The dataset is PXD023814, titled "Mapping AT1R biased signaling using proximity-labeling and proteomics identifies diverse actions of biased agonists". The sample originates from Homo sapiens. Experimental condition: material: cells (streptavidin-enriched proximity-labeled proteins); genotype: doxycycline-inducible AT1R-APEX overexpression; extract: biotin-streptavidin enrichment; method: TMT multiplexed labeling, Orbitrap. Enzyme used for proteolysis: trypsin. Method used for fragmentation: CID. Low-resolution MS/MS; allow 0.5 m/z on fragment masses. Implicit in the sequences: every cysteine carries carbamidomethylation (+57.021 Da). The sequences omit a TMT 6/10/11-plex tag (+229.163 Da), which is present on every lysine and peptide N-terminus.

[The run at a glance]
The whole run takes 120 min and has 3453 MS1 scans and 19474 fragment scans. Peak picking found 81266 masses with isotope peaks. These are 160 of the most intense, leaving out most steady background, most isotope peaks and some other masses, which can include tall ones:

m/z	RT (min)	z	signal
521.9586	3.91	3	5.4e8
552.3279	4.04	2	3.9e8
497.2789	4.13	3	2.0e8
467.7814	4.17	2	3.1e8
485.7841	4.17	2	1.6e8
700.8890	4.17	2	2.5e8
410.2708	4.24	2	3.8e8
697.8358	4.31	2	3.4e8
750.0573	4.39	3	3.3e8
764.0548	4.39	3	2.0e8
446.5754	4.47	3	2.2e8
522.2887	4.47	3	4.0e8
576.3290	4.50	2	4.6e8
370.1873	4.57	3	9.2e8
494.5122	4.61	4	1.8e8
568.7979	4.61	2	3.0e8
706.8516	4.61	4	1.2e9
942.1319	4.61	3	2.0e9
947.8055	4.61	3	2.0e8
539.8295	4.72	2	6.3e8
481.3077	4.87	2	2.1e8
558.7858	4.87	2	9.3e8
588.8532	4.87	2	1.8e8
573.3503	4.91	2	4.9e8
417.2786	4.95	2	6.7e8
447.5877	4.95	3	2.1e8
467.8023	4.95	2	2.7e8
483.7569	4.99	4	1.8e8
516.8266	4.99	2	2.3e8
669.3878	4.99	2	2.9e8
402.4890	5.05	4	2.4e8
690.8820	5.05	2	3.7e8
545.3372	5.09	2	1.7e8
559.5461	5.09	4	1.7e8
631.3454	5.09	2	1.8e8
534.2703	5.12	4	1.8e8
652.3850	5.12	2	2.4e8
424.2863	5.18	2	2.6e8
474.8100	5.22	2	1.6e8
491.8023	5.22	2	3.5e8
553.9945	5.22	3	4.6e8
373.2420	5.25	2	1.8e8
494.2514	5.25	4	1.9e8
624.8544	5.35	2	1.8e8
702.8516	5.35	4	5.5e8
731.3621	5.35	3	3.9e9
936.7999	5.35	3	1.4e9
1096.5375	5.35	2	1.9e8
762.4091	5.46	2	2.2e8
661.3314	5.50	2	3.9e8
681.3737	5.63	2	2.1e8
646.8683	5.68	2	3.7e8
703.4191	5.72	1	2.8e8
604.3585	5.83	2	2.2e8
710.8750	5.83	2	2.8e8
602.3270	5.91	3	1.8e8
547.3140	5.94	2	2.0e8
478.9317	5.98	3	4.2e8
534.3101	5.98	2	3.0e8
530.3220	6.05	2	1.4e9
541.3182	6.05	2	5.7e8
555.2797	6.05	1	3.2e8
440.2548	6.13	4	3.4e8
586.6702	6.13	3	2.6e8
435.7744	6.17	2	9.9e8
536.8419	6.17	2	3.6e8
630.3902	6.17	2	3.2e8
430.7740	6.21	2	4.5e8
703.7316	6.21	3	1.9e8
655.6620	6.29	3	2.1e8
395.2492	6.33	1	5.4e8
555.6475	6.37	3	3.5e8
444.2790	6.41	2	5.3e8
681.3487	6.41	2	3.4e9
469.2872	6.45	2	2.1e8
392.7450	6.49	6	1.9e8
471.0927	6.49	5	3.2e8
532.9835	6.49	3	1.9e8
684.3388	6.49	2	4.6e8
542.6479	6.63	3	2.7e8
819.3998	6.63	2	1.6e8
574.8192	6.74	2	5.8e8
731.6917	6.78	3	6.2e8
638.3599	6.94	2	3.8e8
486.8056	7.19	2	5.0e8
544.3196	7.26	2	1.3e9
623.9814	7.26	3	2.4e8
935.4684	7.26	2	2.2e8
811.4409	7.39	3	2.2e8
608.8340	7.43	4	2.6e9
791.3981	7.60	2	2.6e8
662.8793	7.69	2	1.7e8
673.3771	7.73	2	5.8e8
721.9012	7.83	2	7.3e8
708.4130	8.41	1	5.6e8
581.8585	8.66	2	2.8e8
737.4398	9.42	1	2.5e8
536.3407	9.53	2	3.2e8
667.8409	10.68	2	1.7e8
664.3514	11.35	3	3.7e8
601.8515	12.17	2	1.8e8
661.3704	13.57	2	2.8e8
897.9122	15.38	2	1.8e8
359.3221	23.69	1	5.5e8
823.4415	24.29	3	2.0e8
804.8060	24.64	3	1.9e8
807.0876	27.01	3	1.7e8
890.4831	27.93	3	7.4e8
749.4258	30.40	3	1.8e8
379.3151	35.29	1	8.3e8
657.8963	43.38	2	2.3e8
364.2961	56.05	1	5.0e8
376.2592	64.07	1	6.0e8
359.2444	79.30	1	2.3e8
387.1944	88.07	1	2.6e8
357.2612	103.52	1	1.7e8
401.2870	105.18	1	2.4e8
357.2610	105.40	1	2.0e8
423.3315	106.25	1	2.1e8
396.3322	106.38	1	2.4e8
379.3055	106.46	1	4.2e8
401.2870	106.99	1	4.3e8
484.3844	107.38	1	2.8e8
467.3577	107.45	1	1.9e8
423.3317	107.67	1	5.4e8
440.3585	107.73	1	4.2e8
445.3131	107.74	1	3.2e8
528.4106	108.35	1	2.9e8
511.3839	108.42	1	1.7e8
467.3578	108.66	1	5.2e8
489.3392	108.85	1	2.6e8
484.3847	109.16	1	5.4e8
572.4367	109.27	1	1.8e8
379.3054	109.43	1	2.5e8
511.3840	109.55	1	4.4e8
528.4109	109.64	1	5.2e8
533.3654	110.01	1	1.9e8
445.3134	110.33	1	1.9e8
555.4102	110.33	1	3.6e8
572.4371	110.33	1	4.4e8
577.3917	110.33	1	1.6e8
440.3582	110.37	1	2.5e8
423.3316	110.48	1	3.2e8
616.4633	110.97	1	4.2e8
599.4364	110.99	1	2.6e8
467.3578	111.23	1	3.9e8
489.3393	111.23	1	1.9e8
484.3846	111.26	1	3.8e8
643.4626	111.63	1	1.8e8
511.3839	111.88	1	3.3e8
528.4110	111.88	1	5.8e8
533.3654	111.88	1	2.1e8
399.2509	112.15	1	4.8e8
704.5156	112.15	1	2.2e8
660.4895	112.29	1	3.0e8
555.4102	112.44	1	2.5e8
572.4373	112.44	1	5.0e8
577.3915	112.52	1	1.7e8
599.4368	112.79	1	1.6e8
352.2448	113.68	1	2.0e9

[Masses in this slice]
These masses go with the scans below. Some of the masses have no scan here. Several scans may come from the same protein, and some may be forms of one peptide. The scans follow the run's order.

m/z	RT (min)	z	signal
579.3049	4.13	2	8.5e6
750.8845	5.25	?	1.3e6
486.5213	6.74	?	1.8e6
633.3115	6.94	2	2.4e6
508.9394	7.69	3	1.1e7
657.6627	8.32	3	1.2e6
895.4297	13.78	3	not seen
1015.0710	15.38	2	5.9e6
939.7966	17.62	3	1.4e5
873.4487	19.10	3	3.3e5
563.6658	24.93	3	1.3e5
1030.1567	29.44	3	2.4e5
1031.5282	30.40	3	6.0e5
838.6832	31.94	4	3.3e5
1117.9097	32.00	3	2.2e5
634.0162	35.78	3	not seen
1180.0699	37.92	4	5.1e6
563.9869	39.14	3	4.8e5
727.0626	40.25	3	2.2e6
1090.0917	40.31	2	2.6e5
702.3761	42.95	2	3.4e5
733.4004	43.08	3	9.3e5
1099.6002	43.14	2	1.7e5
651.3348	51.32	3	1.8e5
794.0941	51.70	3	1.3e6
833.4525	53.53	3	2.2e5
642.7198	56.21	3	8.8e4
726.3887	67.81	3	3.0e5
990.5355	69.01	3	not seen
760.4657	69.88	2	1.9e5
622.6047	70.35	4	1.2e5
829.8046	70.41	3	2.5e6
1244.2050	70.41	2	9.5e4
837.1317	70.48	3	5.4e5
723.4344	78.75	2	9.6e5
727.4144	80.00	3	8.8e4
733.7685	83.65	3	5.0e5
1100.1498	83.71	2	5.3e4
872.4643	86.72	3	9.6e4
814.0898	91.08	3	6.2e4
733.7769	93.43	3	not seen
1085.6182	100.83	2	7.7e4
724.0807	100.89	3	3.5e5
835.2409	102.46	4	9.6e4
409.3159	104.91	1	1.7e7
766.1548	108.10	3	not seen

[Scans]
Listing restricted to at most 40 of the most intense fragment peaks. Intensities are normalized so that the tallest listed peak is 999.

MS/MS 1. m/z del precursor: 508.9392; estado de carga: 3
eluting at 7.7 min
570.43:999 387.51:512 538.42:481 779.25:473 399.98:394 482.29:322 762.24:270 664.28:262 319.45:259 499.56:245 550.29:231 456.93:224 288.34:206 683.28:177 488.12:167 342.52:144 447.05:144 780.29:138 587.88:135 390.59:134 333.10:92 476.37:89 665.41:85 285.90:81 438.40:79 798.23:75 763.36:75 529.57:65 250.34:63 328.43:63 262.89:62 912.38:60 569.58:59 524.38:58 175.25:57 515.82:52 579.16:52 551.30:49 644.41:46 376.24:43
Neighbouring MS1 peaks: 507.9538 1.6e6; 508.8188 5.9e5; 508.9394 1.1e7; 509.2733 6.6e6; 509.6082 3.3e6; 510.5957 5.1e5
Fragment ions:
y_1 376.24
b_7++ 482.29
y_8++ 538.42
b_5 762.24
Possible sequences:
1) YGTNPSNGEK - 90%

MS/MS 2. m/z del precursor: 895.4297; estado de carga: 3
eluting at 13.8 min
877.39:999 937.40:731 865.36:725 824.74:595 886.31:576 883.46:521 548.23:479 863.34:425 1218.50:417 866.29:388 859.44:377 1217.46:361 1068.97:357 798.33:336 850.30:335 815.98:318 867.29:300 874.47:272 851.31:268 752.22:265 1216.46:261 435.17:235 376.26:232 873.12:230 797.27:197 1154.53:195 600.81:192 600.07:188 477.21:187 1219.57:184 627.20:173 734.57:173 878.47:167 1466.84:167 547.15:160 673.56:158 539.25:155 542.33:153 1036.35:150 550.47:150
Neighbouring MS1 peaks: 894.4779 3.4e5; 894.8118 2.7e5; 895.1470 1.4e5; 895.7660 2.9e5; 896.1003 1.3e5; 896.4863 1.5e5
Fragment ions:
y_3 435.17
b_3 547.15
y_4 548.23
y_6 752.22
b_14-H2O++ 815.98
b_14++ 824.74
b_6 859.44
b_15-H2O++ 865.36
b_15++ 874.47
y_8 937.40
y_9 1036.35
b_19++ 1068.97
Possible sequences:
1) TTDPSQSAQNSSNTVANGFLMER - 90%

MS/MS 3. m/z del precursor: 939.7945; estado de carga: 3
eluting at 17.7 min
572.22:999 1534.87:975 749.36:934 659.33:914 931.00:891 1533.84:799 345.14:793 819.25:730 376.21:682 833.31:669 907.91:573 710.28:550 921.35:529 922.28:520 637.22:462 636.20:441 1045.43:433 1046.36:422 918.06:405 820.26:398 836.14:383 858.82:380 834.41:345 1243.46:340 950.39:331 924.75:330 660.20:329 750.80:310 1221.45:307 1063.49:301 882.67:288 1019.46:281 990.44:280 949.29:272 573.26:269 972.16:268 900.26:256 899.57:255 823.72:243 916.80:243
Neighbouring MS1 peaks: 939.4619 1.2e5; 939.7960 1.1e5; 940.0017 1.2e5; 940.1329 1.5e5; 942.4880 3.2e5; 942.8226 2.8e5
Fragment ions:
y_1 376.21
y_3 572.22
y_3 iso1 573.26
y_4 659.33
y_4 iso1 660.20
b_5 749.36
y_5 819.25
y_5 iso1 820.26
b_6 836.14
b_15++ 899.57
b_7 949.29
b_17-H2O++ 990.44
y_7 1019.46
b_8-H2O 1045.43
b_8 1063.49
b_21++ 1221.45
Possible sequences:
1) MSDSVSLNTDSSQDTSLCSPVK with an M+1 precursor - 85%

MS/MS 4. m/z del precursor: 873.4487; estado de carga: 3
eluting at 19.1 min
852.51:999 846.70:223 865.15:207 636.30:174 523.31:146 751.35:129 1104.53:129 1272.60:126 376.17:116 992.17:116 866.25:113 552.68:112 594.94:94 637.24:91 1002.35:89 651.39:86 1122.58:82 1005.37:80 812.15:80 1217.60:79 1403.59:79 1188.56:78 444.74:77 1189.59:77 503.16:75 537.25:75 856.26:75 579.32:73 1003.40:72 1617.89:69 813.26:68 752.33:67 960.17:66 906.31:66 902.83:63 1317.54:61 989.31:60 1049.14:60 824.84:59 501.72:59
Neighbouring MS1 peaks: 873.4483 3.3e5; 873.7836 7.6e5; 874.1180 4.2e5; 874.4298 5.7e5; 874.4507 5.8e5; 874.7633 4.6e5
Fragment ions:
y_1 376.17
y_6++ 501.72
y_2 523.31
y_7++ 537.25
y_8++ or b_8++ 594.94
y_3 636.30
y_3 iso1 637.24
y_9++ 651.39
y_4 751.35
y_4 iso1 752.33
b_6 989.31
b_15++ 992.17
y_6 1002.35
y_6 iso1 1003.40
b_9 1317.54
Possible sequences:
1) QQM(ox)QDIQAEIDAHNDIFK - 99%

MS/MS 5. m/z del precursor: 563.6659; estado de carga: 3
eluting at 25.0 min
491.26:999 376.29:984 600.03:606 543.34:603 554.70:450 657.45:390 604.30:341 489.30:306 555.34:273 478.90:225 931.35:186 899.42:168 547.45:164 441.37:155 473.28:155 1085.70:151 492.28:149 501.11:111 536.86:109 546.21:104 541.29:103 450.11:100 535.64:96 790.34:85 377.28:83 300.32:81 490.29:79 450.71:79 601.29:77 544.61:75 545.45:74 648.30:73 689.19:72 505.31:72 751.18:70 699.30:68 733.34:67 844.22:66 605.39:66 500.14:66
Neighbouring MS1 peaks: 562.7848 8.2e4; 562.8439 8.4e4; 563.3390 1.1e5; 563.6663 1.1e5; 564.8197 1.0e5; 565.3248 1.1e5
Fragment ions:
y_1 376.29
y_1 iso1 377.28
b_6-H2O++ 441.37
b_6++ 450.11
y_2-H2O 473.28
b_7++ 478.90
y_2 491.26
y_2 iso1 492.28
b_8++ 543.34
b_9++ 600.03
y_3 604.30
y_3 iso1 605.39
b_10-H2O++ 648.30
b_10++ 657.45
b_4 699.30
y_4 733.34
y_5 790.34
b_6 899.42
b_8 1085.70
Possible sequences:
1) VLQESLGELDK - 99%

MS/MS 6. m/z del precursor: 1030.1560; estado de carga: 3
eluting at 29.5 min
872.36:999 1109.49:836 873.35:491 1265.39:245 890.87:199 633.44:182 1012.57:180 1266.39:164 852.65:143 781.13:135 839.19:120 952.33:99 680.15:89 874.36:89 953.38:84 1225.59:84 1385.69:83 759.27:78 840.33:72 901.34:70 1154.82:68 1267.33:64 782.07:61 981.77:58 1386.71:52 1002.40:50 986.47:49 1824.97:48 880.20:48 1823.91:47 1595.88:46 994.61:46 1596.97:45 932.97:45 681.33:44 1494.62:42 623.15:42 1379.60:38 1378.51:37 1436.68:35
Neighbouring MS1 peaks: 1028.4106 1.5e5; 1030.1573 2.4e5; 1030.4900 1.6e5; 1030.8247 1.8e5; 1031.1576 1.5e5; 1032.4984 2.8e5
Fragment ions:
y_4 623.15
y_10++ 633.44
y_5 680.15
y_5 iso1 681.33
b_5 759.27
y_6 781.13
y_6 iso1 782.07
y_14++ 852.65
b_6 872.36
b_6 iso1 873.35
y_7 880.20
b_9 1225.59
y_10 1265.39
y_10 iso1 1266.39
y_11 1378.51
y_23++ 1379.60
b_10 1385.69
b_10 iso1 1386.71
b_12 1595.88
b_12 iso1 1596.97
b_14 1823.91
b_14 iso1 1824.97
Possible sequences:
1) TDLEAIPQQCPIDLPCQVTGCQCR - 99%

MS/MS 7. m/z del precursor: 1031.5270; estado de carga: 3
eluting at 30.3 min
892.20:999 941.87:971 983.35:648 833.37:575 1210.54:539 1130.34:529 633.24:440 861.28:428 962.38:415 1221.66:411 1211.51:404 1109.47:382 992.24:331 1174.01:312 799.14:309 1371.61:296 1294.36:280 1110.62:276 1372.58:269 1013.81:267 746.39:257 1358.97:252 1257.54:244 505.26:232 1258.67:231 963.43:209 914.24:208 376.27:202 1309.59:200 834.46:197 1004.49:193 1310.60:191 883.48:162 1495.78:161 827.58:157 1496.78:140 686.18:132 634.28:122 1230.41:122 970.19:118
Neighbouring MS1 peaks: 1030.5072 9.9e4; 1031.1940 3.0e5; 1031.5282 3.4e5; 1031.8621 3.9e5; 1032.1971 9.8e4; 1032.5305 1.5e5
Fragment ions:
y_1 376.27
y_2 505.26
y_3 633.24
y_3 iso1 634.28
b_10++ 686.18
y_4 746.39
b_12++ 799.14
b_13++ 827.58
y_5 833.37
y_5 iso1 834.46
y_13++ 861.28
b_14++ 892.20
b_6 914.24
b_15++ 941.87
y_6 962.38
y_6 iso1 963.43
b_16-H2O++ or b_16-NH3++ 983.35
b_16++ 992.24
y_7 1109.47
y_7 iso1 1110.62
b_18++ 1130.34
b_19++ 1174.01
y_8 1210.54
y_8 iso1 1211.51
b_20++ 1230.41
b_9 1257.54
b_9 iso1 1258.67
b_21++ 1294.36
y_9 1309.59
y_9 iso1 1310.60
b_22++ 1358.97
b_10 1371.61
b_10 iso1 1372.58
y_11 1495.78
y_11 iso1 1496.78
Possible sequences:
1) VLHYGDLDDNPQGEVTFESLQEK with an M+1 precursor - 80%
2) VLHYGDLDDNPQ(deam)GEVTFESLQEK - 5%
The 1 Da shift has two readings: isotope or deamidation.

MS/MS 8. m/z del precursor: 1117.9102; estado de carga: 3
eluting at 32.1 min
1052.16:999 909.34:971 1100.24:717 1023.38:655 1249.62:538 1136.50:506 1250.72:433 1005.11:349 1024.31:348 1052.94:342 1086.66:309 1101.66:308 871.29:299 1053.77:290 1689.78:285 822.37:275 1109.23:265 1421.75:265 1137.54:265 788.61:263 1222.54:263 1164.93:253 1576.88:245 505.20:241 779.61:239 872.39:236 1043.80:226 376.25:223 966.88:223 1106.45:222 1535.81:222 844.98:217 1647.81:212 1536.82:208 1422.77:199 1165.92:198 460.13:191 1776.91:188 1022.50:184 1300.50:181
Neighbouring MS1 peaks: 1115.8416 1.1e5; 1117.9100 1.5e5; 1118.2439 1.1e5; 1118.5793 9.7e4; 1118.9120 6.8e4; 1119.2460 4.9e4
Fragment ions:
y_1 376.25
y_2 505.20
b_11++ 788.61
y_5 822.37
b_12++ 844.98
b_5 871.29
y_6 909.34
y_7 1023.38
y_7 iso1 1024.31
b_16++ 1052.16
y_8 1136.50
y_8 iso1 1137.54
b_18++ 1164.93
b_19++ 1222.54
y_9 1249.62
y_9 iso1 1250.72
b_21-NH3++ or b_21-H2O++ 1300.50
y_11 1421.75
y_11 iso1 1422.77
y_12 1535.81
y_12 iso1 1536.82
y_14 1776.91
Possible sequences:
1) IRQEDENFNSLLQNGDILNSSTEEK - 99%

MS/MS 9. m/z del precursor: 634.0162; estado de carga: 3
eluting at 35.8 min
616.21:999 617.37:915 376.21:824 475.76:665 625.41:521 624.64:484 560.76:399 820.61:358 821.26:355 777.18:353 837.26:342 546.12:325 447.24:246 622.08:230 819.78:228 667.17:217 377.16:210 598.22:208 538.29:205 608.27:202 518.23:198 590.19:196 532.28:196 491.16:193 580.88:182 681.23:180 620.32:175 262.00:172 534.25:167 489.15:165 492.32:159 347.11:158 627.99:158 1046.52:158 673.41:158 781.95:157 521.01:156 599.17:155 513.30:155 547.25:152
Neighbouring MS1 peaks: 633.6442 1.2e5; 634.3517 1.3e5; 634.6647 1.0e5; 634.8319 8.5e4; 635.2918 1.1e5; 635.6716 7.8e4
Fragment ions:
y_8++ or b_6++ 475.76
b_7++ 532.28
y_4 538.29
b_8++ 560.76
y_10-H2O++ 580.88
y_10++ 590.19
b_9-H2O++ 608.27
parent-H2O+++ 627.99
y_5 667.17
b_12++ 781.95
y_7 837.26
Possible sequences:
1) EHLLLDLGLEAEYR - 98%

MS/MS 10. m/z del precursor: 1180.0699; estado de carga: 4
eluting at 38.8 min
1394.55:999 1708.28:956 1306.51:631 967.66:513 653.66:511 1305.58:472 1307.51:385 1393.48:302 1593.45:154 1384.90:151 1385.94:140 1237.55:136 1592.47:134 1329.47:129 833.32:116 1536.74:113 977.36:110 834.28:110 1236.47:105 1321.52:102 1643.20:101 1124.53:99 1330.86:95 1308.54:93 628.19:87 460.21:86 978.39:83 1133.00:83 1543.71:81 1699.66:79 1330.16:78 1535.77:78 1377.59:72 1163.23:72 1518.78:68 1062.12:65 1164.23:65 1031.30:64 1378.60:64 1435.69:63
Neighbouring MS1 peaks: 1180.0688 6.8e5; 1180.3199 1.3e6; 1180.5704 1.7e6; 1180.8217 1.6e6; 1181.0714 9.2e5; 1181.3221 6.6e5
Fragment ions: no assignments
Possible sequences: no reliable match

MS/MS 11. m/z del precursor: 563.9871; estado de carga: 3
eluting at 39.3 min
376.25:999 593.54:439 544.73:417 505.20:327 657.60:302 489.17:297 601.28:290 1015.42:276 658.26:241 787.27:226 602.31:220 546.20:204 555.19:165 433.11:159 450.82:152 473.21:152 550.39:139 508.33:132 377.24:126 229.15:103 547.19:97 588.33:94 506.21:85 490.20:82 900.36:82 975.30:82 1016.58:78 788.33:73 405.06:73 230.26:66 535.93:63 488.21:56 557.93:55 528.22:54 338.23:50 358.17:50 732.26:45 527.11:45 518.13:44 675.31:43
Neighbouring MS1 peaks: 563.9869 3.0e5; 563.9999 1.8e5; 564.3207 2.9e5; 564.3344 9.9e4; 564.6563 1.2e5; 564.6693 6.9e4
Fragment ions:
y_4++ 338.23
y_1-H2O 358.17
y_1 376.25
y_1 iso1 377.24
b_5++ 450.82
y_2-NH3 488.21
y_2 505.20
y_2 iso1 506.21
b_6++ 508.33
b_2-H2O 527.11
parent-H2O+++ 557.93
b_8++ 593.54
b_9++ 657.60
y_4 675.31
b_4 787.27
b_4 iso1 788.33
b_5 900.36
b_6 1015.42
b_6 iso1 1016.58
Possible sequences:
1) EWLEIDLGEK - 99%

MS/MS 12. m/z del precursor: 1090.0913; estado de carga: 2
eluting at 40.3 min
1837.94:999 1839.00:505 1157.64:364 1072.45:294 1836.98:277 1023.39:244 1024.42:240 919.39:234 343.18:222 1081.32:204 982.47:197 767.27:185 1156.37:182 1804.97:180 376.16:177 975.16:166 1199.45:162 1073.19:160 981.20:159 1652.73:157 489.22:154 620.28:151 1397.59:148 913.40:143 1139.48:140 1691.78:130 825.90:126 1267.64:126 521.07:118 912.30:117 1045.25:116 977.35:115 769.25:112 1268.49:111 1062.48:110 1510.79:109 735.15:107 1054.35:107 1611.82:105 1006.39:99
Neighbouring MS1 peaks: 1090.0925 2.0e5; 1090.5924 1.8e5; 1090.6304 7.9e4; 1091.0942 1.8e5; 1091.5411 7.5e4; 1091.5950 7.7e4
Fragment ions:
b_1 343.18
y_1 376.16
y_2 489.22
y_3 620.28
y_4 767.27
b_6 912.30
y_13++ 919.39
y_6-NH3 1006.39
y_6 1023.39
b_8 1156.37
y_8 1267.64
y_8 iso1 1268.49
y_13 1836.98
Possible sequences:
1) IPETLEEDQQFMLK - 99%

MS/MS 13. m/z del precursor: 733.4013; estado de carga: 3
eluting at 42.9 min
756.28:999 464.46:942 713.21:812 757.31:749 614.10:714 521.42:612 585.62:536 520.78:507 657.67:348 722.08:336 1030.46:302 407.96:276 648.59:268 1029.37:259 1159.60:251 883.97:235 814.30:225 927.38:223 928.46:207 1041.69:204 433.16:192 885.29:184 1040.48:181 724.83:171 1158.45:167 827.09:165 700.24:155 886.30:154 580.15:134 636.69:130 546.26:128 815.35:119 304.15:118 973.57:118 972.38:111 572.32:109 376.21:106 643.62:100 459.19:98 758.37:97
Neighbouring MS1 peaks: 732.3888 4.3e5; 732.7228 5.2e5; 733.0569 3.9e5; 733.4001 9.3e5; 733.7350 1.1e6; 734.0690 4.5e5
Fragment ions:
y_2 304.15
y_3 433.16
b_3 459.19
b_8++ 520.78
y_4 546.26
b_4 572.32
y_10++ 580.15
b_9++ 585.62
b_10++ 614.10
y_11++ 636.69
b_11++ 657.67
b_5 700.24
b_12++ 722.08
y_6 756.28
b_6 814.30
b_6 iso1 815.35
b_14++ 827.09
y_7 885.29
b_7 927.38
y_8 972.38
y_9 1029.37
b_8 1040.48
y_10 1158.45
Possible sequences:
1) SAALQNLIEGSEPILEER - 99%

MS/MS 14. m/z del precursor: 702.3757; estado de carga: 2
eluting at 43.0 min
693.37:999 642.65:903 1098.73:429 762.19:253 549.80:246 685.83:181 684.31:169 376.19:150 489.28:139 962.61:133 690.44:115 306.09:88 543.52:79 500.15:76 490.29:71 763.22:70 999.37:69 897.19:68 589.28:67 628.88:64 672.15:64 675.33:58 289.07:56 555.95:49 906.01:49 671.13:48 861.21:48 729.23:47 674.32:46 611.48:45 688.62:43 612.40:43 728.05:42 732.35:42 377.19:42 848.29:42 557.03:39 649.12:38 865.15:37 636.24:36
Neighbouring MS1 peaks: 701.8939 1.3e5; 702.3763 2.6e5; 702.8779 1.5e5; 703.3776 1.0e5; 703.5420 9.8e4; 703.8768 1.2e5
Fragment ions:
y_2 306.09
b_3 543.52
b_4 642.65
parent-H2O++ 693.37
y_6 762.19
y_6 iso1 763.22
b_7 999.37
b_8 1098.73
Possible sequences:
1) EAIVPMEVWT - 90%

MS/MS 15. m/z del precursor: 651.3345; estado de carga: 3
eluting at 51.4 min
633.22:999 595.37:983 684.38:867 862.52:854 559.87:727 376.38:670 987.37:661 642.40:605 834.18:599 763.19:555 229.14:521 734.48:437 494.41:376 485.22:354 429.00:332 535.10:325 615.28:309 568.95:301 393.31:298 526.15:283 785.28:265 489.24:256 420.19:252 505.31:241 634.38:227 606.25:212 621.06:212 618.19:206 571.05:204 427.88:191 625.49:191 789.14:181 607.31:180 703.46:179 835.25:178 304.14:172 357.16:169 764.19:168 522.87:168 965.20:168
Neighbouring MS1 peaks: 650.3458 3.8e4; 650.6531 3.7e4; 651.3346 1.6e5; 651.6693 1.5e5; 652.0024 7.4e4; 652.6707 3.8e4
Fragment ions:
y_2 229.14
y_3 357.16
b_5++ 393.31
y_4 485.22
b_7++ 494.41
b_8++ 559.87
b_3 571.05
b_9++ 595.37
b_4 684.38
b_11++ 734.48
y_6 763.19
y_6 iso1 764.19
b_5 785.28
b_12-H2O++ 789.14
y_7 834.18
y_7 iso1 835.25
b_13++ 862.52
y_8 965.20
b_7 987.37
Possible sequences:
1) LDLITSDMADYQQPL - 99%

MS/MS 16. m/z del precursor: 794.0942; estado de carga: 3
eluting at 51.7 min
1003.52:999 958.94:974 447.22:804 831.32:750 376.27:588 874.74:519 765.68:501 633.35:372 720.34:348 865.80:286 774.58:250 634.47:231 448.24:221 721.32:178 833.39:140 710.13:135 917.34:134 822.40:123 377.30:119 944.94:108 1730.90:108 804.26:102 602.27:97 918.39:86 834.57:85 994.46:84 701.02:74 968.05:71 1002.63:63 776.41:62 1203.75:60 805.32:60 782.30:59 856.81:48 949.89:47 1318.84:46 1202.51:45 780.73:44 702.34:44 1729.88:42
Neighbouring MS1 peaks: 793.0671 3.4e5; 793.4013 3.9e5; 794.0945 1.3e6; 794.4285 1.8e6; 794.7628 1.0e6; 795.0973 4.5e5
Fragment ions:
y_1 376.27
y_1 iso1 377.30
y_2 447.22
y_2 iso1 448.24
b_10++ 602.27
y_3 633.35
b_12-H2O++ 701.02
y_4-H2O 702.34
b_12++ 710.13
y_4 720.34
y_4 iso1 721.32
b_13-H2O++ 765.68
b_13++ 774.58
a_6 776.41
b_6 804.26
b_6 iso1 805.32
b_14-H2O++ or b_14-NH3++ 822.40
b_14++ 831.32
y_5 833.39
y_5 iso1 834.57
b_15++ 874.74
b_7 917.34
b_7 iso1 918.39
b_17-H2O++ or b_17-NH3++ 994.46
b_10 1202.51
Possible sequences:
1) STSEGLLGDLDTEISWAK - 99%

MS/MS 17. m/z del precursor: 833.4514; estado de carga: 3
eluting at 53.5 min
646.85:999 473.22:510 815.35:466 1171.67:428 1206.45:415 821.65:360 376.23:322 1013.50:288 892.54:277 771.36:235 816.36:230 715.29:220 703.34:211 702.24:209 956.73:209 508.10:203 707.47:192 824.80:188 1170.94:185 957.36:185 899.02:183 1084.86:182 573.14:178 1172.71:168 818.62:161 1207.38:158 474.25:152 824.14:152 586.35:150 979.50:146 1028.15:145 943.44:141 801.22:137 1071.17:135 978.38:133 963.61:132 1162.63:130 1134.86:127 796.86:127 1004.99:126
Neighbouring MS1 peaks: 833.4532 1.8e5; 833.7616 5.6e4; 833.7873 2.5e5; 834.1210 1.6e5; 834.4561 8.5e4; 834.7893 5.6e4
Fragment ions:
y_1 376.23
y_2 473.22
y_2 iso1 474.25
b_3 573.14
y_3 586.35
y_9++ 646.85
b_4 702.24
y_4 715.29
b_5 815.35
b_5 iso1 816.36
b_13++ 892.54
y_13++ 899.02
b_14++ 956.73
y_14++ 963.61
b_6 978.38
y_6 979.50
b_15++ 1013.50
y_15++ 1028.15
y_16++ 1084.86
b_8 1206.45
b_8 iso1 1207.38
Possible sequences:
1) TLEELYLDANQIEELPK, carrying a sodium ion in place of a proton (+21.982 Da) at an undetermined site - 90%

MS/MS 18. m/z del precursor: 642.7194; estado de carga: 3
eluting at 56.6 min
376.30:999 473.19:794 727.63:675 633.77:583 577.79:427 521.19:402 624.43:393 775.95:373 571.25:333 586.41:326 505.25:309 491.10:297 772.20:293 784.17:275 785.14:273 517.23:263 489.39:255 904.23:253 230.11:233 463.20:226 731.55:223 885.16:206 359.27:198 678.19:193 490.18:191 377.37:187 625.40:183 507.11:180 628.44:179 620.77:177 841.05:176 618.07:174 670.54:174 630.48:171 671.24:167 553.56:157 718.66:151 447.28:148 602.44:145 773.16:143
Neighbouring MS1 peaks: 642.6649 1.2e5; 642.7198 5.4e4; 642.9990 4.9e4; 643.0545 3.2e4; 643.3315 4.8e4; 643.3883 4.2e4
Fragment ions:
y_1 376.30
y_1 iso1 377.37
y_2 473.19
b_7++ 521.19
b_3 571.25
b_8++ 577.79
y_3 586.41
b_9++ 671.24
y_9++ 678.19
b_10++ 727.63
y_4 772.20
y_4 iso1 773.16
b_11++ 775.95
b_6 904.23
Possible sequences:
1) MPLYGLHLWLPK - 99%

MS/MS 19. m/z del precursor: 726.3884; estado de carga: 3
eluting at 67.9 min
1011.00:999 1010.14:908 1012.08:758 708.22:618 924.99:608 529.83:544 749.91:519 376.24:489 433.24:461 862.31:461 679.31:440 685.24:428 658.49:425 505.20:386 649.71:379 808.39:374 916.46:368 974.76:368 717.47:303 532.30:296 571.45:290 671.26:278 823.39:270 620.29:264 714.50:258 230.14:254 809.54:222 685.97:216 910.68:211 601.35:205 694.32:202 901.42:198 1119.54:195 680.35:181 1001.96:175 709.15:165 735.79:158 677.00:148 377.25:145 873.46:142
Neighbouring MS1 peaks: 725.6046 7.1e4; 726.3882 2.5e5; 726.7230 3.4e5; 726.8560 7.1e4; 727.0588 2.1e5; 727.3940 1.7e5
Fragment ions: no assignments
Possible sequences: unidentified

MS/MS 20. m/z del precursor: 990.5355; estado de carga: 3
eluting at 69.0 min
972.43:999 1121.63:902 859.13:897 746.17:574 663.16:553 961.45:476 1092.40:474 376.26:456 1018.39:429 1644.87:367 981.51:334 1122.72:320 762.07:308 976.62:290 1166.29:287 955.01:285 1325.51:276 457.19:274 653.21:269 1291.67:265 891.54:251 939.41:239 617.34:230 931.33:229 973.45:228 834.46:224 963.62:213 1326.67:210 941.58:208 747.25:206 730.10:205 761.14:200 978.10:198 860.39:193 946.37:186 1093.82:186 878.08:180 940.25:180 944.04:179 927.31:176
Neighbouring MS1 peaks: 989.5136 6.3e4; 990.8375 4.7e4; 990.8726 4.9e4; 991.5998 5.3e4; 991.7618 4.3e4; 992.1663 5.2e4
Fragment ions:
b_2 457.19
b_4 653.21
y_13++ 663.16
y_17++ 834.46
y_19++ 939.41
y_9 961.45
b_18++ 976.62
y_10 1018.39
b_9 1092.40
y_23-H2O++ 1121.63
y_13 1325.51
y_13 iso1 1326.67
b_15 1644.87
Possible sequences:
1) QVPVGPDGLPLLDGGPPLGPFADGALDR - 90%

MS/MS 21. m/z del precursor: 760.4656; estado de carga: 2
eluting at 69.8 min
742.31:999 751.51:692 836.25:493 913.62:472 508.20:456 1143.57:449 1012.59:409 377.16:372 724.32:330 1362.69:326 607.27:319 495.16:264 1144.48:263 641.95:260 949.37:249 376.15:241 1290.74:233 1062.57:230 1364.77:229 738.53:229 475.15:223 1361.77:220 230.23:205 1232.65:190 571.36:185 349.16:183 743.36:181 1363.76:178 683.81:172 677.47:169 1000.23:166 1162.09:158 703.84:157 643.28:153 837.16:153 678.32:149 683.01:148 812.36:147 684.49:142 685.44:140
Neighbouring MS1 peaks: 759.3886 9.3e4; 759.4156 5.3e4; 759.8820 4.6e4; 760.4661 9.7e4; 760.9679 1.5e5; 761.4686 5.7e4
Fragment ions:
a_1 349.16
b_1 377.16
b_2 508.20
y_5 571.36
b_3 607.27
y_6 684.49
parent-H2O++ 751.51
y_7 812.36
b_5 836.25
b_5 iso1 837.16
y_8 913.62
b_6 949.37
y_9 1012.59
b_7 1062.57
y_10 1143.57
y_10 iso1 1144.48
b_9 1232.65
Possible sequences:
1) FMVTQILVALR - 99%

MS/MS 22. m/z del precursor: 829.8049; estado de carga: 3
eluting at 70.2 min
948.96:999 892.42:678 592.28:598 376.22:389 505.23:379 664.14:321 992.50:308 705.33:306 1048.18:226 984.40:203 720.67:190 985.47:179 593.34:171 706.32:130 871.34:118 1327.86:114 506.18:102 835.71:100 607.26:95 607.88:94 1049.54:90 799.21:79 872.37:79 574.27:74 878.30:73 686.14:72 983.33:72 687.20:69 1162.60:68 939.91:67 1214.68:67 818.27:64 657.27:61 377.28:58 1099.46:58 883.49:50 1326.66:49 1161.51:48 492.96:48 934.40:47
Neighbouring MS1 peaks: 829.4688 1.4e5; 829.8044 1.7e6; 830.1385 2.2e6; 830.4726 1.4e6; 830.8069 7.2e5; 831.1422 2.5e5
Fragment ions:
y_1 376.22
y_1 iso1 377.28
y_2 505.23
y_2 iso1 506.18
y_3-H2O 574.27
y_3 592.28
y_3 iso1 593.34
b_10++ 607.26
b_4 657.27
b_11++ 664.14
y_4 705.33
y_4 iso1 706.32
b_12++ 720.67
b_14++ 835.71
b_6 871.34
b_6 iso1 872.37
b_15++ 892.42
b_16++ 948.96
b_7 984.40
b_17++ 992.50
b_8 1099.46
y_8 1161.51
b_11 1326.66
Possible sequences:
1) ELGQTLIDGGILDDIISEK - 99%

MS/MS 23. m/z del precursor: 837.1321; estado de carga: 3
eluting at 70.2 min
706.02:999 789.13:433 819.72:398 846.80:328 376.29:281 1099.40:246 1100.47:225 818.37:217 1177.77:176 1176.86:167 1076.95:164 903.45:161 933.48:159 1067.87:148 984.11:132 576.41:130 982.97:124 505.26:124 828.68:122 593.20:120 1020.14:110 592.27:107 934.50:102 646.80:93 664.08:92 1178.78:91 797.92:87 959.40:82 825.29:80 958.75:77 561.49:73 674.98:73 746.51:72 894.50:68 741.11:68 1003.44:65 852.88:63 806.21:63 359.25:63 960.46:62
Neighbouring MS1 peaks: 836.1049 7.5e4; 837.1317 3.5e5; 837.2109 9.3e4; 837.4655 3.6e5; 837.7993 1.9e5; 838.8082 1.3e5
Relative to scan 22, this peptide measures about 21.98 Da heavier. Recurring here: that scan's b_8, b_11++, y_1, y_2 and y_3. Moved by the same mass, divided by the ion's charge: scan 22's b_14++ to 846.80, b_15++ to 903.45, b_17++ to 1003.44.
Fragment ions:
y_1 376.29
y_2 505.26
y_3 592.27
b_11++ 664.08
y_11++ 706.02
b_13++ 789.13
y_5 818.37
y_13++ 819.72
b_14++ 846.80
b_15++ 903.45
y_6 933.48
y_6 iso1 934.50
b_16++ 959.40
b_17++ 1003.44
b_8 1099.40
Possible sequences:
1) ELGQTLIDGGILDDIISEK with a sodium ion in place of a proton (+21.982 Da); the site is not settled - 90%

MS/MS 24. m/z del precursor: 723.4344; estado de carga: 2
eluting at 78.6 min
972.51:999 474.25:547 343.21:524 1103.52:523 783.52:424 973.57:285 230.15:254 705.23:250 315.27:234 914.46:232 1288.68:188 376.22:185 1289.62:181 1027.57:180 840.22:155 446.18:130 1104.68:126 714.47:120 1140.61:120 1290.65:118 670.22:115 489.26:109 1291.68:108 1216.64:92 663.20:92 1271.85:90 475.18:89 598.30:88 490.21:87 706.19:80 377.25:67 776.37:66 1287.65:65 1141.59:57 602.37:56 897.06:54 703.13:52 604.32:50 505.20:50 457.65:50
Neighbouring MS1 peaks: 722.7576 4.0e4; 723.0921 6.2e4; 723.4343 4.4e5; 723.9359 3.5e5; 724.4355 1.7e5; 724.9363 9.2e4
Fragment ions:
a_1 315.27
b_1 343.21
a_2 446.18
b_2 474.25
b_2 iso1 475.18
y_5 663.20
b_4 670.22
parent-H2O++ 714.47
y_6 776.37
b_5 783.52
b_6 914.46
y_8 972.51
y_8 iso1 973.57
b_7 1027.57
y_9 1103.52
y_9 iso1 1104.68
b_8 1140.61
b_8 iso1 1141.59
Possible sequences:
1) LMPVIMIIMR - 99%

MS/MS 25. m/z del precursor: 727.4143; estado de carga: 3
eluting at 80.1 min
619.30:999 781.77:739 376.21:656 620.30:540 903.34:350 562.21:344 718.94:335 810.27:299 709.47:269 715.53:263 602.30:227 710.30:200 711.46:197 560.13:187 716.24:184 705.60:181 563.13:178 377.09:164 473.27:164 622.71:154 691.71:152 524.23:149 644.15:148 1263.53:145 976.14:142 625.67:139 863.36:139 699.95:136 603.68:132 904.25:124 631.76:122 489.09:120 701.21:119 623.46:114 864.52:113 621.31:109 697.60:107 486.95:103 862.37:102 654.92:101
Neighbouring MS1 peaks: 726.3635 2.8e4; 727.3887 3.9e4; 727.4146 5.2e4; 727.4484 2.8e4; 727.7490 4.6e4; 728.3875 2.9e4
Fragment ions:
y_1 376.21
y_1 iso1 377.09
b_8++ 524.23
b_9++ 560.13
y_2 562.21
b_4 602.30
b_10++ 603.68
y_3 619.30
y_3 iso1 620.30
b_11++ 631.76
b_13++ 781.77
b_14++ 810.27
b_6 862.37
b_15++ 903.34
Possible sequences:
1) LTSALFNAASGWLGWK - 90%

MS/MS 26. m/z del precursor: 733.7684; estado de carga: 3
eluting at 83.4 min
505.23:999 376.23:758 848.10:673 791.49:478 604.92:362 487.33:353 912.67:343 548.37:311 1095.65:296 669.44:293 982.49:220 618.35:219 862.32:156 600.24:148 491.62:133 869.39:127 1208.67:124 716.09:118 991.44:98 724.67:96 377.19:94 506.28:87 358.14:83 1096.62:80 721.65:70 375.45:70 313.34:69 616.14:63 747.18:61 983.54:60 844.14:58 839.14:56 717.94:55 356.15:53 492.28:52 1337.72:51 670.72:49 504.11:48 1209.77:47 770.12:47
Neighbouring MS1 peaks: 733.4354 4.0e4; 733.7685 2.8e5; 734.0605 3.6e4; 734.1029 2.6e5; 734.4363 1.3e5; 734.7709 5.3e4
Fragment ions:
y_1-H2O 358.14
y_1 376.23
y_1 iso1 377.19
b_7++ 491.62
y_2 505.23
y_2 iso1 506.28
b_8++ 548.37
y_8-H2O++ or y_3-H2O 600.24
b_9++ 604.92
y_3 618.35
b_10++ 669.44
b_11-H2O++ 717.94
b_12++ 791.49
b_13-H2O++ 839.14
b_13++ 848.10
y_5 862.32
b_6 869.39
b_14++ 912.67
b_7 982.49
b_7 iso1 983.54
y_6 991.44
b_8 1095.65
b_8 iso1 1096.62
b_9 1208.67
b_9 iso1 1209.77
b_10 1337.72
Possible sequences:
1) ALLNEVIILEDELEK - 99%

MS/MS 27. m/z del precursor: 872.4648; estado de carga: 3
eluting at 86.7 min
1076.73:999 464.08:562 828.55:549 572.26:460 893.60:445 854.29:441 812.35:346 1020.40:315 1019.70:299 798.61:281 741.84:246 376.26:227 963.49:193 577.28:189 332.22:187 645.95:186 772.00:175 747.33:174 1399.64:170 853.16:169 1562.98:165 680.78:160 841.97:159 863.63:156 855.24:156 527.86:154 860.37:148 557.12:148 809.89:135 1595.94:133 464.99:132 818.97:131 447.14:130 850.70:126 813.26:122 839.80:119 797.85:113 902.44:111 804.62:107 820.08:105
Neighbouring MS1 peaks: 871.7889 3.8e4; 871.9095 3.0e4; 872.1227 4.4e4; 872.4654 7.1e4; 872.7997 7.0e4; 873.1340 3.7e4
Fragment ions:
y_4-NH3 447.14
y_4 464.08
y_4 iso1 464.99
y_5 577.28
b_11++ 741.84
b_12++ 798.61
b_13++ 841.97
b_15++ 963.49
y_9 1020.40
b_17++ 1076.73
b_12 1595.94
Possible sequences:
1) NENIDVEVVQLISNEILPYAN - 60%

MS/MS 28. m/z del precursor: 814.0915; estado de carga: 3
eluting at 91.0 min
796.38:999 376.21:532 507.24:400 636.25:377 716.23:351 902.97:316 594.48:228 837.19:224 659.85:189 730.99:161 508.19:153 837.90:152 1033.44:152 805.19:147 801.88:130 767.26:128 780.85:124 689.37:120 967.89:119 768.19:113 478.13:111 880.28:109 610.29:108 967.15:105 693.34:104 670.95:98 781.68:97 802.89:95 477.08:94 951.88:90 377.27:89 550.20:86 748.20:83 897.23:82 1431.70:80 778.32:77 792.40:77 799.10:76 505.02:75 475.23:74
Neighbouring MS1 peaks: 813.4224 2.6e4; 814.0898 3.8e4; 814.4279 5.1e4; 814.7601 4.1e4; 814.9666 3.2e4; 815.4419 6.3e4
Fragment ions:
y_1 376.21
y_1 iso1 377.27
y_6++ 505.02
y_2 507.24
y_2 iso1 508.19
b_8++ 594.48
y_3 636.25
b_9++ 659.85
b_10++ 716.23
y_4 767.26
b_11++ 780.85
b_12++ 837.19
y_5 880.28
b_13++ 902.97
b_14++ 967.89
b_10 1431.70
Possible sequences:
1) QDEPIDLFMIEIMEMK - 90%

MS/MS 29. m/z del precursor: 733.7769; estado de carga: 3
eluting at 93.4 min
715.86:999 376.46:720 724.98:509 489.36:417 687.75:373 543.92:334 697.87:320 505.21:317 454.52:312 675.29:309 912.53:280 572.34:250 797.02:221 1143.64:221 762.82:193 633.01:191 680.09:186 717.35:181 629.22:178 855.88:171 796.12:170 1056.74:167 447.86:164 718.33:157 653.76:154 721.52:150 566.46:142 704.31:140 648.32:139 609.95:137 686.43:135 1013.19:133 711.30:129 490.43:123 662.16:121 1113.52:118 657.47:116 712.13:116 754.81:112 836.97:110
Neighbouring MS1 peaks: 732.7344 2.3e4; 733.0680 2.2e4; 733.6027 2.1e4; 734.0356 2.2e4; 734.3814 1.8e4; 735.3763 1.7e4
Fragment ions:
y_1 376.46
b_7-H2O++ 454.52
y_2 489.36
y_2 iso1 490.43
y_6++ 543.92
y_7++ 572.34
y_3-H2O 657.47
y_3 675.29
b_5 711.30
b_12++ 762.82
y_12++ 836.97
b_13++ 855.88
b_14++ 912.53
b_8 1056.74
b_9 1113.52
y_7 1143.64
Possible sequences:
1) IIAAITLMGPQWWLK - 99%

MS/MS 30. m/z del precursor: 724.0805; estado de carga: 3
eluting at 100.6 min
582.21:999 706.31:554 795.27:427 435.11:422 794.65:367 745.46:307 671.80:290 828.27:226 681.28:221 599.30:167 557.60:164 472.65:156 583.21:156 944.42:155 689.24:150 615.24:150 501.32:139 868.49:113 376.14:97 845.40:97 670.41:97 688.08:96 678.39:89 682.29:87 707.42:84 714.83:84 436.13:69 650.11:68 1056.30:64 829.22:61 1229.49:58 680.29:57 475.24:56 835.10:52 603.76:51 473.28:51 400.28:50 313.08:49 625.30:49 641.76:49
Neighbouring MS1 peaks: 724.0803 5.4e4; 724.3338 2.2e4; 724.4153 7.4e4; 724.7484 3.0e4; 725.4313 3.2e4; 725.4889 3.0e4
Fragment ions:
y_3 435.11
y_3 iso1 436.13
b_6++ 472.65
b_7++ 501.32
b_8++ 557.60
y_4 582.21
y_4 iso1 583.21
b_9++ 615.24
b_10++ 671.80
y_5 681.28
y_5 iso1 682.29
b_11++ 745.46
b_12++ 795.27
y_6 828.27
y_6 iso1 829.22
b_5 845.40
b_13++ 868.49
b_6 944.42
y_8 1056.30
b_9 1229.49
Possible sequences:
1) NIFQLVGLDLFVFPYR - 99%

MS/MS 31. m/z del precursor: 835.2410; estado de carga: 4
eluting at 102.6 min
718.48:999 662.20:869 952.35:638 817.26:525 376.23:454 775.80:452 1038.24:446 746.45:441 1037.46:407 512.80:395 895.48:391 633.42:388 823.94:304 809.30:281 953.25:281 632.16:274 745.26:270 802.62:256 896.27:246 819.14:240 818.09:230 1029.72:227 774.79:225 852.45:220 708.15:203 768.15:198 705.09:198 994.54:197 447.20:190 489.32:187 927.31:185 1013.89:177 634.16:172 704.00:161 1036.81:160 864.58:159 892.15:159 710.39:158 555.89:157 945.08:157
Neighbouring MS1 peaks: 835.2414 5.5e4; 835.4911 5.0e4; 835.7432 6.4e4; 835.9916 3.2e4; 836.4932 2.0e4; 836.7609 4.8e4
Fragment ions:
b_7++ 512.80
b_9++ 633.42
b_10++ 662.20
b_11++ 718.48
y_14++ 802.62
y_15++ 852.45
b_6 864.58
y_16++ 895.48
y_17++ 952.35
b_17++ 1029.72
y_19++ 1037.46
Possible sequences:
1) VPHSVDCLQGILSVIPLQLLAFHLAVLR - 90%

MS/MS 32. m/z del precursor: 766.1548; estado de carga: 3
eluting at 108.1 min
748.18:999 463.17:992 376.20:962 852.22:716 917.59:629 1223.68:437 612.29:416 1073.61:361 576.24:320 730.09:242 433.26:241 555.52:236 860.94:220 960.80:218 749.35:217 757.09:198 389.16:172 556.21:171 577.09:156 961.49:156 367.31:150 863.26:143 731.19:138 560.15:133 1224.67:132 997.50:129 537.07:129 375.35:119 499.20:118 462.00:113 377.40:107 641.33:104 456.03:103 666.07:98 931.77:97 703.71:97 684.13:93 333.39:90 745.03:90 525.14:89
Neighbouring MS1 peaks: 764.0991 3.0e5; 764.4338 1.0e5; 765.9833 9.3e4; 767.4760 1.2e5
Fragment ions:
y_1 376.20
b_2 456.03
y_2 463.17
b_8++ 556.21
y_3 576.24
y_3 iso1 577.09
b_9++ 612.29
b_13-H2O++ 852.22
b_13++ 860.94
y_5 863.26
b_14++ 917.59
b_15++ 960.80
b_7 997.50
y_7 1073.61
b_9 1223.68
b_9 iso1 1224.67
Possible sequences:
1) LIVPTIMLLPLTWLSK - 99%

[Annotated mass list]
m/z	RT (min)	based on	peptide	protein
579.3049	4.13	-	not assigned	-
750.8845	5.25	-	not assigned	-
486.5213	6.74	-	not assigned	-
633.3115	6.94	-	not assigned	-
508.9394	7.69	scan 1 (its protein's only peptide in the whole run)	YGTNPSNGEK	PPIL2 (rests on one peptide)
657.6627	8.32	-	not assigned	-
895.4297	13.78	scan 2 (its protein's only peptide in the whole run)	TTDPSQSAQNSSNTVANGFLMER	GARRE1 (rests on one peptide)
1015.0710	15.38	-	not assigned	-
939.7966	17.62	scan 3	MSDSVSLNTDSSQDTSLCSPVK with an M+1 precursor	ERBIN
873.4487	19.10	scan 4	QQM(ox)QDIQAEIDAHNDIFK	UTRN
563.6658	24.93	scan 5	VLQESLGELDK	UTRN
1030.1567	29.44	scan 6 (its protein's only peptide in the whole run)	TDLEAIPQQCPIDLPCQVTGCQCR	FAM221A (rests on one peptide)
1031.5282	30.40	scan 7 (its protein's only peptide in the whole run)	VLHYGDLDDNPQGEVTFESLQEK with an M+1 precursor (uncertain)	ELMO2 (rests on one peptide)
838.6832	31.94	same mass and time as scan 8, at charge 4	IRQEDENFNSLLQNGDILNSSTEEK	ERBIN
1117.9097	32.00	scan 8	IRQEDENFNSLLQNGDILNSSTEEK	ERBIN
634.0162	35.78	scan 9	EHLLLDLGLEAEYR	XPNPEP1
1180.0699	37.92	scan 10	not assigned	-
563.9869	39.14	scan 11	EWLEIDLGEK	DCBLD1
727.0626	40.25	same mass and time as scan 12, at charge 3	IPETLEEDQQFMLK	SEC63
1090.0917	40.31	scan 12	IPETLEEDQQFMLK	SEC63
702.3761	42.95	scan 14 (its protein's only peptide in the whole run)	EAIVPMEVWT	PLD1 (rests on one peptide)
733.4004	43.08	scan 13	SAALQNLIEGSEPILEER	UTRN
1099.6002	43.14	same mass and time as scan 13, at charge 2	SAALQNLIEGSEPILEER	UTRN
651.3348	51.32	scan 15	LDLITSDMADYQQPL	DCBLD1
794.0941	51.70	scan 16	STSEGLLGDLDTEISWAK	UTRN
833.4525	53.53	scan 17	TLEELYLDANQIEELPK with a sodium ion in place of a proton (+21.982 Da); the site is not settled	ERBIN (or a close relative)
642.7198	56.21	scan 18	MPLYGLHLWLPK	MT-ND4
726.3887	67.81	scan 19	not assigned	-
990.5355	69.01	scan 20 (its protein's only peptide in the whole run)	QVPVGPDGLPLLDGGPPLGPFADGALDR	ARVCF (rests on one peptide)
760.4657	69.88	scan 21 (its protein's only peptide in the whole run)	FMVTQILVALR	PRKD3 (rests on one peptide)
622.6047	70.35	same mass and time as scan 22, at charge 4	ELGQTLIDGGILDDIISEK	UTRN
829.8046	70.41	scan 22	ELGQTLIDGGILDDIISEK	UTRN
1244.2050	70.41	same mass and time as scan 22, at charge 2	ELGQTLIDGGILDDIISEK	UTRN
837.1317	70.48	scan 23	ELGQTLIDGGILDDIISEK plus a sodium ion in place of a proton (+21.982 Da), site not determined	UTRN
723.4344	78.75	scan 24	LMPVIMIIMR	GFPT1
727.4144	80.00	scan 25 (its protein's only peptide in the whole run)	LTSALFNAASGWLGWK	RAB3GAP2 (rests on one peptide)
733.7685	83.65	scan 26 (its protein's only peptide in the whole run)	ALLNEVIILEDELEK	VEZT (rests on one peptide)
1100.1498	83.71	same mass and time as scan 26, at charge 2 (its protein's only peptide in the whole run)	ALLNEVIILEDELEK	VEZT (rests on one peptide)
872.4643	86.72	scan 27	NENIDVEVVQLISNEILPYAN (uncertain)	MON2, if the peptide is right
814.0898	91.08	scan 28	QDEPIDLFMIEIMEMK	CCT6A
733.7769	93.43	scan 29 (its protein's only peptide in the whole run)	IIAAITLMGPQWWLK	MARCHF6 (rests on one peptide)
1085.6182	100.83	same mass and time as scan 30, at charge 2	NIFQLVGLDLFVFPYR	PI4KA (or a close relative)
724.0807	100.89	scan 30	NIFQLVGLDLFVFPYR	PI4KA (or a close relative)
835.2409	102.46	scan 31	VPHSVDCLQGILSVIPLQLLAFHLAVLR	GFPT1
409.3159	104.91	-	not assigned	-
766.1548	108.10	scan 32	LIVPTIMLLPLTWLSK	MT-ND4

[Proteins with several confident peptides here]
- Scans 3, 8 and 17: 3 peptides of Erbin (ERBIN, Q96RT1). These scans cover residues 47-63, 664-685 and 695-719 of its 1412 residues. 1 of the peptides could also come from a close relative.
- Scans 4, 5, 13, 16, 22 and 23: 5 peptides of Utrophin (UTRN, P46939). These scans cover residues 1292-1310, 1348-1358, 1571-1588, 1608-1625 and 2490-2507 of its 3433 residues.
- Scans 11 and 15: 2 peptides of Discoidin, CUB and LCCL domain-containing protein 1 (DCBLD1, Q8N8Z6). These scans cover residues 312-321 and 530-544 of its 715 residues.
- Scans 18 and 32: 2 peptides of NADH-ubiquinone oxidoreductase chain 4 (MT-ND4, P03905). These scans cover residues 4-19 and 207-218 of its 459 residues.
- Scans 24 and 31: 2 peptides of Glutamine--fructose-6-phosphate aminotransferase [isomerizing] 1 (GFPT1, Q06210). These scans cover residues 604-613 and 655-682 of its 699 residues.